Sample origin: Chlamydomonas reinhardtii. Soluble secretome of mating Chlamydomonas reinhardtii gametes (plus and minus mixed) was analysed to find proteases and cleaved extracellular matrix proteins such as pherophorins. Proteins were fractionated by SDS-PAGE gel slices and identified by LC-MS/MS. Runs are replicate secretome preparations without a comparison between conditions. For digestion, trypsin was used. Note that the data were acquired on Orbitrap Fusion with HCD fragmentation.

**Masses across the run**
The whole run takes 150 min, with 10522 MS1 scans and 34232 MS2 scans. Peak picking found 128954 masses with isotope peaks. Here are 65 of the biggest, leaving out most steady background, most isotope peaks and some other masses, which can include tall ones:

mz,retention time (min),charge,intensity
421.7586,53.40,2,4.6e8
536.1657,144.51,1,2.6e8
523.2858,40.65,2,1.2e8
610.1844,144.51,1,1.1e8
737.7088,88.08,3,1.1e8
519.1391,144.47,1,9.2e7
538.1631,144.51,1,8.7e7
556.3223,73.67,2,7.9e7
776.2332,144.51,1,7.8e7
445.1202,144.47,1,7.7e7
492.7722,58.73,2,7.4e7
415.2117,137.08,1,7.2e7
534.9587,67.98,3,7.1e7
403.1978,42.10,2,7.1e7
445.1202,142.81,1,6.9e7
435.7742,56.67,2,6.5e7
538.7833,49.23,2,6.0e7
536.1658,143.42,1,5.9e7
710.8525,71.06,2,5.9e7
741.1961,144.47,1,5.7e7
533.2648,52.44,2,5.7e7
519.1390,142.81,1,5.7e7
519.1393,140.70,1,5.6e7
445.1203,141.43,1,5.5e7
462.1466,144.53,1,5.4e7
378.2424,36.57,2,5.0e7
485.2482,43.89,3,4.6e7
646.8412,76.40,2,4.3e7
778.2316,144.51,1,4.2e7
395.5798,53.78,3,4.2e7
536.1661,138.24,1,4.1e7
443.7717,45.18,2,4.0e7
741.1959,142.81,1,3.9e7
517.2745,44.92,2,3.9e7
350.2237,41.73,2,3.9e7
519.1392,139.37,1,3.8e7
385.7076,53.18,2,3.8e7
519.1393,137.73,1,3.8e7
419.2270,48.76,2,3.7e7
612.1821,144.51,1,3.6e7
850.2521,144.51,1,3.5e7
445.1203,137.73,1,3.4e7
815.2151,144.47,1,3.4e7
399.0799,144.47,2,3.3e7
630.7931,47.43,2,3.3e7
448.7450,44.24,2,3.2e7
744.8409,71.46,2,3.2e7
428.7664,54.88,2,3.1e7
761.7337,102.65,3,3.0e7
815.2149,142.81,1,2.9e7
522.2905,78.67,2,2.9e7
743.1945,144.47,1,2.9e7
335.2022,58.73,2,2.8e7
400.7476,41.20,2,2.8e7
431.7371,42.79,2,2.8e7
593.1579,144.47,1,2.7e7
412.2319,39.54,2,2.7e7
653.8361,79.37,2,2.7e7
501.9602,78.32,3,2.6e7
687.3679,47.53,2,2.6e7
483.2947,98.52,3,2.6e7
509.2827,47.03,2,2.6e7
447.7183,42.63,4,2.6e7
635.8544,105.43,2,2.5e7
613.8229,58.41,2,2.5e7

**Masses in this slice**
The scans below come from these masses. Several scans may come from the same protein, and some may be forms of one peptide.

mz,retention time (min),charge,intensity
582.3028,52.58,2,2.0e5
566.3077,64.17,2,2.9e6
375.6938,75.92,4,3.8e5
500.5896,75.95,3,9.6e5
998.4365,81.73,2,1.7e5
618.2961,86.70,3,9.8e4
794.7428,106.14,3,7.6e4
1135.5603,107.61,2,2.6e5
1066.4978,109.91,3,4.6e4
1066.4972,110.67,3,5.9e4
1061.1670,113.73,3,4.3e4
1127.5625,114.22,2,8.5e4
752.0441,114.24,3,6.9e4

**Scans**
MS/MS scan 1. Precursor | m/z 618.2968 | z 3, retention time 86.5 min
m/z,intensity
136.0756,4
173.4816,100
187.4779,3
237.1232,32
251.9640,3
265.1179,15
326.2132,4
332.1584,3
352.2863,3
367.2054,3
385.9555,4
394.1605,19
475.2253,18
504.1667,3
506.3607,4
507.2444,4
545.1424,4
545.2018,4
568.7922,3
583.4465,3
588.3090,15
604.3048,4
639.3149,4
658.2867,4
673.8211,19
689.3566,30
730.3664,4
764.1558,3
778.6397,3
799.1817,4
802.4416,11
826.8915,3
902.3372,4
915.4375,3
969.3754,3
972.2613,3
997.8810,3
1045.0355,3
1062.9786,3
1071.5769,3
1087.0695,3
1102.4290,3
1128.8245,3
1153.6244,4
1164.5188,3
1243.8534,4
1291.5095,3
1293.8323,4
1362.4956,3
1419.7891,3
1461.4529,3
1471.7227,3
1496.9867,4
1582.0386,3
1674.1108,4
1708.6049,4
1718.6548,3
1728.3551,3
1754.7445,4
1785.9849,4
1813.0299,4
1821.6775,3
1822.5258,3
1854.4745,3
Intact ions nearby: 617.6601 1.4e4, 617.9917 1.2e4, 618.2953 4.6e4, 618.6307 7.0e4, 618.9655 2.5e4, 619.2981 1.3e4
Assigned peaks: 136.0756: imm. Y | 237.1232: a_2 | 265.1179: b_2 | 394.1605: b_3 | 475.2253: y_4 | 507.2444: b_4 | 545.2018: int(PDGQM(ox)) | 588.3090: y_5 | 658.2867: int(PDGQM(ox)I) | 673.8211: y_12^2 | 689.3566: y_6 | 730.3664: y_13^2 | 802.4416: y_7 | 1164.5188: b_10
Rank 1: TYELPDGQM(ox)ITIGNER
Conf.: almost certain, 99%
Protein: Actin (P53498)

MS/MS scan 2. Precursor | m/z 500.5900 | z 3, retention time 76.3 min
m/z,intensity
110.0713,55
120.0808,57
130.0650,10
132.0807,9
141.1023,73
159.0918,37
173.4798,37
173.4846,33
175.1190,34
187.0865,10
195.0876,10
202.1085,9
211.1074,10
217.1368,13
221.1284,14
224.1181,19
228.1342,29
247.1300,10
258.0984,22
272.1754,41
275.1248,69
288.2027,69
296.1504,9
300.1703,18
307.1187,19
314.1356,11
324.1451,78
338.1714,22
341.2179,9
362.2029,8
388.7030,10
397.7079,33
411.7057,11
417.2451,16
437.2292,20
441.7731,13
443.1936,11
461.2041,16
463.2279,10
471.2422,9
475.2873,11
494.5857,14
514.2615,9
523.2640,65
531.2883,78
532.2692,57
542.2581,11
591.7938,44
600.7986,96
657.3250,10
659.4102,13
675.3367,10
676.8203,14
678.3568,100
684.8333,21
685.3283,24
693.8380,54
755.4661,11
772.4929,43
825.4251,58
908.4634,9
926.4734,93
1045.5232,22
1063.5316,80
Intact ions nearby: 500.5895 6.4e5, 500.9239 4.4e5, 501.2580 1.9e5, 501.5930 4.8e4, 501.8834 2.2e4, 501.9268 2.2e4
Assigned peaks: 110.0713: imm. H | 120.0808: imm. F | 159.0918: imm. W | 175.1190: y_1 | 247.1300: int(HH-CO) | 272.1754: a_2 | 275.1248: int(HH) | 288.2027: y_2 | 296.1504: int(WH-CO) | 300.1703: b_2 | 324.1451: int(WH) | 338.1714: b_5^2 | 411.7057: b_6^2 | 417.2451: y_3 | 437.2292: b_3 | 461.2041: int(WHH) | 494.5857: prec-H2O^3 | 514.2615: y_4-NH3 | 523.2640: y_8-H2O^2 | 531.2883: y_4 | 532.2692: y_8^2 | 542.2581: b_8^2 | 591.7938: y_9-H2O^2 | 600.7986: y_9^2 | 657.3250: b_5-H2O | 675.3367: b_5 | 678.3568: y_5 | 684.8333: y_10-H2O^2 | 685.3283: y_10-NH3^2 | 693.8380: y_10^2 | 825.4251: y_6 | 908.4634: y_7-H2O | 926.4734: y_7 | 1045.5232: y_8-H2O | 1063.5316: y_8
Rank 1: IWHHTFFNELR
Conf.: almost certain, 99%
Protein: Actin (P53498)
Another precursor seems to contribute: VQIAILGTGK (2+), giving 228.1342: b_2 | 341.2179: b_3 | 362.2029: y_4 | 475.2873: y_5 | 659.4102: y_7 | 772.4929: y_8

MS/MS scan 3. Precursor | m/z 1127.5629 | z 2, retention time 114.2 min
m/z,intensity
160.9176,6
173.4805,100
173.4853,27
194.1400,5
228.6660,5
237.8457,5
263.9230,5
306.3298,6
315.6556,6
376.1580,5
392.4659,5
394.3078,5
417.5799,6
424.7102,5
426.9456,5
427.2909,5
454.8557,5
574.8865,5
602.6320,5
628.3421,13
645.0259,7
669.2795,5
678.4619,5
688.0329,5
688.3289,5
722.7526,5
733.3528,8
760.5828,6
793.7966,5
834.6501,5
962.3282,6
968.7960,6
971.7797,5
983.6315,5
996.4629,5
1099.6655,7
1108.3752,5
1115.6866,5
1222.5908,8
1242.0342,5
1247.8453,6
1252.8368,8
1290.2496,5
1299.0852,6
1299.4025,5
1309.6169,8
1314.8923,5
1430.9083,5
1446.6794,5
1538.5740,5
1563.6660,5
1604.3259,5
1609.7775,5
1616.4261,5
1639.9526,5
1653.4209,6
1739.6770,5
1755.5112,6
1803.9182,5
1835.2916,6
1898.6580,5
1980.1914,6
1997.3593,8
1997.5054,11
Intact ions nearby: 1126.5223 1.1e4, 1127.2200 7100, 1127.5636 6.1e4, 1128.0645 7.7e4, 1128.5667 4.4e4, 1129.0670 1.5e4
Assigned peaks: 628.3421: y_6 | 733.3528: b_6 | 1222.5908: y_12 | 1309.6169: y_13 | 1609.7775: b_15-NH3
Rank 1: DLYNNIVLSGGTTMFPGIADR
Conf.: about even, 60%
Protein: Actin (P53498), if the peptide is right

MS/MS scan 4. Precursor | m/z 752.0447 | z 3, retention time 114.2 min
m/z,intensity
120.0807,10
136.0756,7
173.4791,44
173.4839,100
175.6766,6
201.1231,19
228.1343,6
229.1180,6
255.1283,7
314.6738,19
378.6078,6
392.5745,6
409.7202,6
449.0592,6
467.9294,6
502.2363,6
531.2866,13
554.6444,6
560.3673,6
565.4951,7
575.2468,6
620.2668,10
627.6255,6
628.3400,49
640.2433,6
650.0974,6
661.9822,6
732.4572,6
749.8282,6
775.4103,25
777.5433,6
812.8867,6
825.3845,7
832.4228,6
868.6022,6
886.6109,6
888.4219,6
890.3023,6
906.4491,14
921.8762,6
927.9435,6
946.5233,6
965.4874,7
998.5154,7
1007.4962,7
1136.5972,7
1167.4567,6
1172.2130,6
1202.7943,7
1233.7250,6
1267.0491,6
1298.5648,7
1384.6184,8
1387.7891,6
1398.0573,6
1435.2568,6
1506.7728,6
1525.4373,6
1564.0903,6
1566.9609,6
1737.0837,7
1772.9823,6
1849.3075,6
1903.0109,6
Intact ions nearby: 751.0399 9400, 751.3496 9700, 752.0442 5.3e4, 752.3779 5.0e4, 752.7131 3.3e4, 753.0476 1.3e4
Assigned peaks: 120.0807: imm. F | 136.0756: imm. Y | 201.1231: a_2 | 229.1180: b_2 | 314.6738: y_6^2 | 531.2866: y_5 | 620.2668: b_5 | 628.3400: y_6 | 775.4103: y_7 | 832.4228: b_7 | 906.4491: y_8 | 1007.4962: y_9
Rank 1: DLYNNIVLSGGTTMFPGIADR
Conf.: highly likely, 90%
Protein: Actin (P53498)

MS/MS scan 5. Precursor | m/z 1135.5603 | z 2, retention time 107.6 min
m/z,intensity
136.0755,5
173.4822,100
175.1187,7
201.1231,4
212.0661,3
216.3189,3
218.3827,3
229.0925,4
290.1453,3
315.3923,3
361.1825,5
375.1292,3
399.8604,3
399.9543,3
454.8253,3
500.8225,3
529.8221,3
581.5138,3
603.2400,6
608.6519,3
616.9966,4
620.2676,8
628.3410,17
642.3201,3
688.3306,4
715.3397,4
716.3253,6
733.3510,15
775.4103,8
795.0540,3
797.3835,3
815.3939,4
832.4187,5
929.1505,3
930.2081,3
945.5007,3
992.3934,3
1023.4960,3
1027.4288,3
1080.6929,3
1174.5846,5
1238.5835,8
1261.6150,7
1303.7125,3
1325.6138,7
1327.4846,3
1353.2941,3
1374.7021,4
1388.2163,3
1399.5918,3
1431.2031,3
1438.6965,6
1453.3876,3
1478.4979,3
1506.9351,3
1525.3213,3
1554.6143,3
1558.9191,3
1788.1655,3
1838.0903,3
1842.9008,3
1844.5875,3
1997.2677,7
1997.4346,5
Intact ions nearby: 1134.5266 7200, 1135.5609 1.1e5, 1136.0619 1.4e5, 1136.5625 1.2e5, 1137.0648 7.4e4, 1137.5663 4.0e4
Relative to scan 4, this peptide measures about 15.99 Da heavier. Shared peaks include that scan's b_5, b_7, y_6 and y_7. Moved by the same mass: scan 4's y_9 to 1023.4960.
Assigned peaks: 136.0755: imm. Y | 175.1187: y_1 | 201.1231: a_2 | 290.1453: y_2 | 361.1825: y_3 | 603.2400: b_5-NH3 | 620.2676: b_5 | 628.3410: y_6 | 715.3397: b_6-H2O | 716.3253: b_6-NH3 | 733.3510: b_6 | 775.4103: y_7 | 815.3939: b_7-NH3 | 832.4187: b_7 | 945.5007: b_8 | 1023.4960: y_9 | 1174.5846: y_12-CH4SO | 1238.5835: y_12 | 1261.6150: y_13-CH4SO | 1325.6138: y_13 | 1374.7021: y_14-CH4SO | 1438.6965: y_14
Rank 1: DLYNNIVLSGGTTM(ox)FPGIADR
Conf.: almost certain, 99%
Protein: Actin (P53498)

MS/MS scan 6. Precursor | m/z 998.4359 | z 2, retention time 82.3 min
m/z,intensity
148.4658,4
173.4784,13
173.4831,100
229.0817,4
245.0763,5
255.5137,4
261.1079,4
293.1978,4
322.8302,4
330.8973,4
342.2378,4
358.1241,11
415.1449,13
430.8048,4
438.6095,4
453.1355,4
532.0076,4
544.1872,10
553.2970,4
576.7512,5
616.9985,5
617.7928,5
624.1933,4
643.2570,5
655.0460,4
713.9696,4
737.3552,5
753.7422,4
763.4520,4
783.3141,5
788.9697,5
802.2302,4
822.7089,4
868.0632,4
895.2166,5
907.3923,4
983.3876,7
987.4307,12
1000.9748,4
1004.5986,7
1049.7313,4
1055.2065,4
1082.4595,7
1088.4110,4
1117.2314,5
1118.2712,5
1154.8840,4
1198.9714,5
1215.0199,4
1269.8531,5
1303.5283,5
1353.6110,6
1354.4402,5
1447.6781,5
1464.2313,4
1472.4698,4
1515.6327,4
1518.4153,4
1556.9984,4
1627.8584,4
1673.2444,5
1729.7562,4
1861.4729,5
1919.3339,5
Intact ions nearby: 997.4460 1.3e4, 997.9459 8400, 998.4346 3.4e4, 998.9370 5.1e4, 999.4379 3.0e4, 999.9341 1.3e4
Assigned peaks: 229.0817: b_2 | 358.1241: b_3 | 415.1449: b_4 | 544.1872: b_5 | 643.2570: b_6 | 783.3141: b_8-H2O | 983.3876: y_9 | 1082.4595: y_10 | 1353.6110: y_13
Rank 1: (ac)-ADEGEVSALVC(cam)DNGSGM(ox)VK
Conf.: highly likely, 90%
Protein: Actin (P53498)

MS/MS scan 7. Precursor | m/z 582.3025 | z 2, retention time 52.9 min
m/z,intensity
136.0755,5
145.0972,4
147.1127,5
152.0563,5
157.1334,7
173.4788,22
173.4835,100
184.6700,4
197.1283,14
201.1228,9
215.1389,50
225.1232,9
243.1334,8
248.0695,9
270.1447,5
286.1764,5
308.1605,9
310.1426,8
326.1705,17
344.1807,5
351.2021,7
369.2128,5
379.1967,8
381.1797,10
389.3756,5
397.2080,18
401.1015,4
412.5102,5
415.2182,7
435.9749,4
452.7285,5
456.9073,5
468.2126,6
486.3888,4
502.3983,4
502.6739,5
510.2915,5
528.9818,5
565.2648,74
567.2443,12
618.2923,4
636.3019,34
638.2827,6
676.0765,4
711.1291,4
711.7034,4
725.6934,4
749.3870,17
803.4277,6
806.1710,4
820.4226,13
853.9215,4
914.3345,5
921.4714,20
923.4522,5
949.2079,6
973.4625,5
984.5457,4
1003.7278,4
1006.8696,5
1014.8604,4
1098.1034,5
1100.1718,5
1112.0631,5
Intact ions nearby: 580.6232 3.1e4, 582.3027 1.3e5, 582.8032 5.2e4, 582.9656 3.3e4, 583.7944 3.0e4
Assigned peaks: 147.1127: y_1 | 215.1389: a_2 | 225.1232: b_2-H2O | 243.1334: b_2 | 286.1764: int(ITA) | 310.1426: y_2 | 326.1705: b_3-H2O | 344.1807: b_3 | 369.2128: int(LAPS) | 381.1797: y_3 | 397.2080: b_4-H2O | 415.2182: b_4 | 452.7285: y_9-NH3^2 | 468.2126: y_4 | 510.2915: b_5-H2O | 565.2648: y_5 | 618.2923: y_6-H2O | 636.3019: y_6 | 749.3870: y_7 | 820.4226: y_8 | 921.4714: y_9
Rank 1: EITALAPSAM(diox)K
Conf.: highly likely, 90%
Protein: Actin (P53498)

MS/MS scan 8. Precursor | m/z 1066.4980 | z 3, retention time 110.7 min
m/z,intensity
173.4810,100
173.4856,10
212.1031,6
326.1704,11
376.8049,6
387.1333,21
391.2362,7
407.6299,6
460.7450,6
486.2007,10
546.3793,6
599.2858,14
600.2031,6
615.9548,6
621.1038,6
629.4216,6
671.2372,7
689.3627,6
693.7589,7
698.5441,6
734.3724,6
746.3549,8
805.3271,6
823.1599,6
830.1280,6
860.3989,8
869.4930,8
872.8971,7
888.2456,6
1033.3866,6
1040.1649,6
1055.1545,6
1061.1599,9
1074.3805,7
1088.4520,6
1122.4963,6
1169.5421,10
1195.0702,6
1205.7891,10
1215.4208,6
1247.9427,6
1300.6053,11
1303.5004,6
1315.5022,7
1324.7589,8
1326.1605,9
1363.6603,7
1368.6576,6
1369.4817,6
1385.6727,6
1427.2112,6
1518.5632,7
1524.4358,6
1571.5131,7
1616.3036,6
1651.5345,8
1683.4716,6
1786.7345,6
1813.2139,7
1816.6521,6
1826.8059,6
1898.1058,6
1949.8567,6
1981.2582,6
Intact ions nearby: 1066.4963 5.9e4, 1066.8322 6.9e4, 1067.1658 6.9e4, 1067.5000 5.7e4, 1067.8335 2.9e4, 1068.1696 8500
Assigned peaks: 387.1333: b_3 | 391.2362: y_3 | 486.2007: b_4 | 599.2858: b_5 | 746.3549: b_6 | 860.3989: b_7 | 1169.5421: y_21^2 | 1363.6603: y_12
Rank 1: C(cam)PEVLFNPNM(ox)IGM(ox)EAVGIHDTTFNSIMK
Conf.: highly likely, 90%
Protein: Actin (P53498)

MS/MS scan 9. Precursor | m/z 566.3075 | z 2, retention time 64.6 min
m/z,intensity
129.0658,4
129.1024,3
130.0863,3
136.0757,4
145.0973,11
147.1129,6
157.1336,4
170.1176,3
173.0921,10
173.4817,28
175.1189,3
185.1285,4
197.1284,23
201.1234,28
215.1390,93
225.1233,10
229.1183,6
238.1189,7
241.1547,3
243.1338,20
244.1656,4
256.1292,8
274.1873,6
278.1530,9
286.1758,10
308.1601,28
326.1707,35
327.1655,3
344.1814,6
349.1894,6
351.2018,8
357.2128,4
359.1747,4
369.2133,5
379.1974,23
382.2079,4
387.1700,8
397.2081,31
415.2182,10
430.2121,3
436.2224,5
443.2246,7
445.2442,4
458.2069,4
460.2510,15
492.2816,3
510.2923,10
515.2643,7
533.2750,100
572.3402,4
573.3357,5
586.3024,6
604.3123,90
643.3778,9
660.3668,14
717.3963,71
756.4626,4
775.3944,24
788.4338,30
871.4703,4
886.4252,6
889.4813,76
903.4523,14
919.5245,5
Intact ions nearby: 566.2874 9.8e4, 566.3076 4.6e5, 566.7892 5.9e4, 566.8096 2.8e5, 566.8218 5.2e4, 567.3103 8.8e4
Against scan 7, the neutral mass is about 31.99 Da lighter. The peaks in common include that scan's b_2, b_3, b_4 and y_1. Shifted by that mass: scan 7's y_2 to 278.1530, y_3 to 349.1894, y_4 to 436.2224, y_5 to 533.2750, y_6 to 604.3123.
Assigned peaks: 129.1024: y_1-H2O | 130.0863: y_1-NH3 | 145.0973: int(TA-CO) | 147.1129: y_1 | 157.1336: int(AL-CO) | 173.0921: int(TA) | 185.1285: int(AL) | 215.1390: a_2 | 225.1233: b_2-H2O | 238.1189: int(APS-H2O) | 243.1338: b_2 | 256.1292: int(APS) | 278.1530: y_2 | 286.1758: int(ITA) | 326.1707: b_3-H2O | 327.1655: int(APSA) | 344.1814: b_3 | 349.1894: y_3 | 357.2128: int(TALA) | 369.2133: int(LAPS) | 387.1700: int(PSAM) | 397.2081: b_4-H2O | 415.2182: b_4 | 436.2224: y_4 | 445.2442: y_9^2 | 510.2923: b_5-H2O | 515.2643: y_5-H2O | 533.2750: y_5 | 586.3024: y_6-H2O | 604.3123: y_6 | 717.3963: y_7 | 788.4338: y_8 | 871.4703: y_9-H2O | 889.4813: y_9
Rank 1: EITALAPSAMK
Conf.: almost certain, 99%
Protein: Actin (P53498)
Another precursor seems to contribute: GGVYIAGGITPK (2+), giving 244.1656: y_2 | 572.3402: y_6 | 643.3778: y_7 | 756.4626: y_8 | 919.5245: y_9

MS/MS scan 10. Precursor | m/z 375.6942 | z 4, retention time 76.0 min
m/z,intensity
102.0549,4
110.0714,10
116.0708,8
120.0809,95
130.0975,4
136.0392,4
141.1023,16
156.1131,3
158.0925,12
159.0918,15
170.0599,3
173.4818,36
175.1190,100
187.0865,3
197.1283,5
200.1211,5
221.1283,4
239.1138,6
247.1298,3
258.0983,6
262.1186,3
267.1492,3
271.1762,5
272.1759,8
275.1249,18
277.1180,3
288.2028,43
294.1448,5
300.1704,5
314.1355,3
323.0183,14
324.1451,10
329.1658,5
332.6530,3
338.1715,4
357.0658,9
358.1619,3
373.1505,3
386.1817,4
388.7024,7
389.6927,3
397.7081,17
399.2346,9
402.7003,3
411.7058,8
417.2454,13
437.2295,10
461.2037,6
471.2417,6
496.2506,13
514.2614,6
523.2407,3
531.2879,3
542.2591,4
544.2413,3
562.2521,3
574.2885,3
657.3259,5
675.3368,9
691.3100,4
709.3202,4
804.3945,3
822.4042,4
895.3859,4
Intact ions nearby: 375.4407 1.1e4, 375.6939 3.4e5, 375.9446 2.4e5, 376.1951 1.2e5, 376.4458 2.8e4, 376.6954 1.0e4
Same neutral mass as scan 2, at another charge and at about the same time. The peaks in common include scan 2's b_5, b_5^2, b_6^2, b_8^2, y_1, y_2, y_3 and y_4.
Assigned peaks: 102.0549: imm. E | 110.0714: imm. H | 120.0809: imm. F | 158.0925: y_1-NH3 | 159.0918: imm. W | 175.1190: y_1 | 200.1211: y_3-H2O^2 | 239.1138: int(HT) | 247.1298: int(HH-CO) | 262.1186: int(FN) | 271.1762: y_2-NH3 | 272.1759: a_2 | 275.1249: int(HH) | 288.2028: y_2 | 300.1704: b_2 | 324.1451: int(WH) | 329.1658: b_5-H2O^2 | 338.1715: b_5^2 | 386.1817: int(HTF) | 399.2346: y_3-H2O | 402.7003: b_6-H2O^2 | 411.7058: b_6^2 | 417.2454: y_3 | 437.2295: b_3 | 461.2037: int(WHH) | 514.2614: y_4-NH3 | 523.2407: int(HHTF) | 531.2879: y_4 | 542.2591: b_8^2 | 562.2521: int(WHHT) | 574.2885: b_4 | 657.3259: b_5-H2O | 675.3368: b_5 | 804.3945: b_6-H2O | 822.4042: b_6
Rank 1: IWHHTFFNELR
Conf.: almost certain, 99%
Protein: Actin (P53498)

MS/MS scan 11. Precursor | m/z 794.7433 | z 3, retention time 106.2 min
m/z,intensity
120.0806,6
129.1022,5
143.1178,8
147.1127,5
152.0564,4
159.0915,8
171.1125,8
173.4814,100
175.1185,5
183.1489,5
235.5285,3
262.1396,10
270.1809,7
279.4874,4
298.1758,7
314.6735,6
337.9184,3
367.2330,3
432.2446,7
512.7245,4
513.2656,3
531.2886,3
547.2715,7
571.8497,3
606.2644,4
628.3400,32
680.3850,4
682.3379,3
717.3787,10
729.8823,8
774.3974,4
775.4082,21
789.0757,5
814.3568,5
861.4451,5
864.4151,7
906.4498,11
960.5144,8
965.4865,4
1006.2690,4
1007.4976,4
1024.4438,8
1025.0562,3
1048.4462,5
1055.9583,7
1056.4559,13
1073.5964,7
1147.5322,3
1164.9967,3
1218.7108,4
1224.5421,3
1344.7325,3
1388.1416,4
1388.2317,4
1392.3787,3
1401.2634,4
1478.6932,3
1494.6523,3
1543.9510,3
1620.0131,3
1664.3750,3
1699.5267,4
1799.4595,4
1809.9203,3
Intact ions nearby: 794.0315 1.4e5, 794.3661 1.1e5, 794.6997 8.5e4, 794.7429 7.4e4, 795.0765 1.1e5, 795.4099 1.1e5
Compared with scan 4, the neutral mass is about 128.10 Da heavier. The peaks in common include that scan's y_5, y_6, y_6^2, y_7, y_8 and y_9. Shifted by that mass: that scan's b_7 to 960.5144 (b_8 here).
Assigned peaks: 120.0806: imm. F | 175.1185: y_1 | 314.6735: y_6^2 | 531.2886: y_5 | 628.3400: y_6 | 729.8823: b_14-H2O^2 | 775.4082: y_7 | 861.4451: b_7 | 906.4498: y_8 | 960.5144: b_8 | 1007.4976: y_9 | 1073.5964: b_9
Rank 1: KDLYNNIVLSGGTTMFPGIADR
Conf.: highly likely, 90%
Protein: Actin (P53498)

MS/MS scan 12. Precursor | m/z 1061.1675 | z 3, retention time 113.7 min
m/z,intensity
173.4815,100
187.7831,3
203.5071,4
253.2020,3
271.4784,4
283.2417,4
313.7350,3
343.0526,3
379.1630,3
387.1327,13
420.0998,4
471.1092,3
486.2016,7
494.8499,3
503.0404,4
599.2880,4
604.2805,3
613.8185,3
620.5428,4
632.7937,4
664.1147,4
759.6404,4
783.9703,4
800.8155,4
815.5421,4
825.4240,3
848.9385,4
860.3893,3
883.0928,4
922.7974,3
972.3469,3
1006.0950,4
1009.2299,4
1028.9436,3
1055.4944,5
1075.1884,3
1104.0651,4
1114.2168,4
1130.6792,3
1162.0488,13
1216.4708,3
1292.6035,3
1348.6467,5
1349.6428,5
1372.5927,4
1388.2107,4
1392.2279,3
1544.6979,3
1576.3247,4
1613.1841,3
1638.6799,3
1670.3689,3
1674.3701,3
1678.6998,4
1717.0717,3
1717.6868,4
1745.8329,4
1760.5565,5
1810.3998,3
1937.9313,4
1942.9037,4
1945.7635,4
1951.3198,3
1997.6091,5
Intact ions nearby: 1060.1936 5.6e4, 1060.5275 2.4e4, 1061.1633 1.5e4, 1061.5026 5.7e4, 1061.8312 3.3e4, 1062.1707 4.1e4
Assigned peaks: 387.1327: b_3 | 486.2016: b_4 | 599.2880: b_5 | 860.3893: b_7 | 1055.4944: b_19^2 | 1348.6467: y_24^2
Rank 1: C(cam)PEVLFNPNMIGMEAVGIHDTTFNSIM(ox)K
Conf.: less likely, 30%
Could also be: C(cam)PEVLFNPNM(ox)IGMEAVGIHDTTFNSIMK, less likely, 15%; C(cam)PEVLFNPNMIGM(ox)EAVGIHDTTFNSIMK, less likely, 15%
Positional isomers that this scan does not fully resolve.
Protein: Actin (P53498), if the peptide is right

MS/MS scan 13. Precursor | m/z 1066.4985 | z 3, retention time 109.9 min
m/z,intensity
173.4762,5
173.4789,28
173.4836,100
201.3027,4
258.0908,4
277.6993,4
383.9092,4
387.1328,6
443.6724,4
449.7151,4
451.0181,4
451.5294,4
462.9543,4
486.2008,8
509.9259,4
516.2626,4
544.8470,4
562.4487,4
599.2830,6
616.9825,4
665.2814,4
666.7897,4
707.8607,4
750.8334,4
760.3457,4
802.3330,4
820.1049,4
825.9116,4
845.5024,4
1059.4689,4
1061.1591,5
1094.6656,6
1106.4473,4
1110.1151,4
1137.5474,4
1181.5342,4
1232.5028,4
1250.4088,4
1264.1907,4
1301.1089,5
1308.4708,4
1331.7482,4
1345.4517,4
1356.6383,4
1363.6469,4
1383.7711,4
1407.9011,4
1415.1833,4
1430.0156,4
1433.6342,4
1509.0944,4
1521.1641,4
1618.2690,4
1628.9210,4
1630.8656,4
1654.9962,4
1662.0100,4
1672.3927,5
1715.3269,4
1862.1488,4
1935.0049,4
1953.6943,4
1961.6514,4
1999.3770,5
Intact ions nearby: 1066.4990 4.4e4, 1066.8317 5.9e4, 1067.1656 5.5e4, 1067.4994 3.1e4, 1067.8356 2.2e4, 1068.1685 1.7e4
Assigned peaks: 258.0908: b_2 | 387.1328: b_3 | 486.2008: b_4 | 599.2830: b_5 | 1356.6383: y_24^2 | 1363.6469: y_12
Rank 1: C(cam)PEVLFNPNM(ox)IGM(ox)EAVGIHDTTFNSIMK
Conf.: about even, 40%
Could also be: C(cam)PEVLFNPNMIGM(ox)EAVGIHDTTFNSIM(ox)K, less likely, 10%; C(cam)PEVLFNPNM(ox)IGMEAVGIHDTTFNSIM(ox)K, less likely, 10%
Positional isomers that this scan does not fully resolve.
Protein: Actin (P53498), if the peptide is right

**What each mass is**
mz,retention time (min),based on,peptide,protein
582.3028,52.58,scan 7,EITALAPSAM(diox)K,Actin (P53498)
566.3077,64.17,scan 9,EITALAPSAMK,Actin (P53498)
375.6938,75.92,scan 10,IWHHTFFNELR,Actin (P53498)
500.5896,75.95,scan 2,IWHHTFFNELR,Actin (P53498)
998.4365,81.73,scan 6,(ac)-ADEGEVSALVC(cam)DNGSGM(ox)VK,Actin (P53498)
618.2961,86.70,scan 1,TYELPDGQM(ox)ITIGNER,Actin (P53498)
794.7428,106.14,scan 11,KDLYNNIVLSGGTTMFPGIADR,Actin (P53498)
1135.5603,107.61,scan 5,DLYNNIVLSGGTTM(ox)FPGIADR,Actin (P53498)
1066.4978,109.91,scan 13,C(cam)PEVLFNPNM(ox)IGM(ox)EAVGIHDTTFNSIMK (only a guess),"Actin (P53498), if the peptide is right"
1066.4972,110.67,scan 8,C(cam)PEVLFNPNM(ox)IGM(ox)EAVGIHDTTFNSIMK,Actin (P53498)
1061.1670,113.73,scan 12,C(cam)PEVLFNPNMIGMEAVGIHDTTFNSIM(ox)K (only a guess),"Actin (P53498), if the peptide is right"
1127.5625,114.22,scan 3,DLYNNIVLSGGTTMFPGIADR (uncertain),"Actin (P53498), if the peptide is right"
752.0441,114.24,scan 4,DLYNNIVLSGGTTMFPGIADR,Actin (P53498)

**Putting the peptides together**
- Scans 1, 2, 4, 5, 6, 7, 8, 9, 10 and 11: 7 peptides of Actin (P53498). These scans cover residues 2-20, 87-97, 241-256, 259-286, 293-314 and 318-328 of its 377 residues. Scans 3, 12 and 13 may belong here too.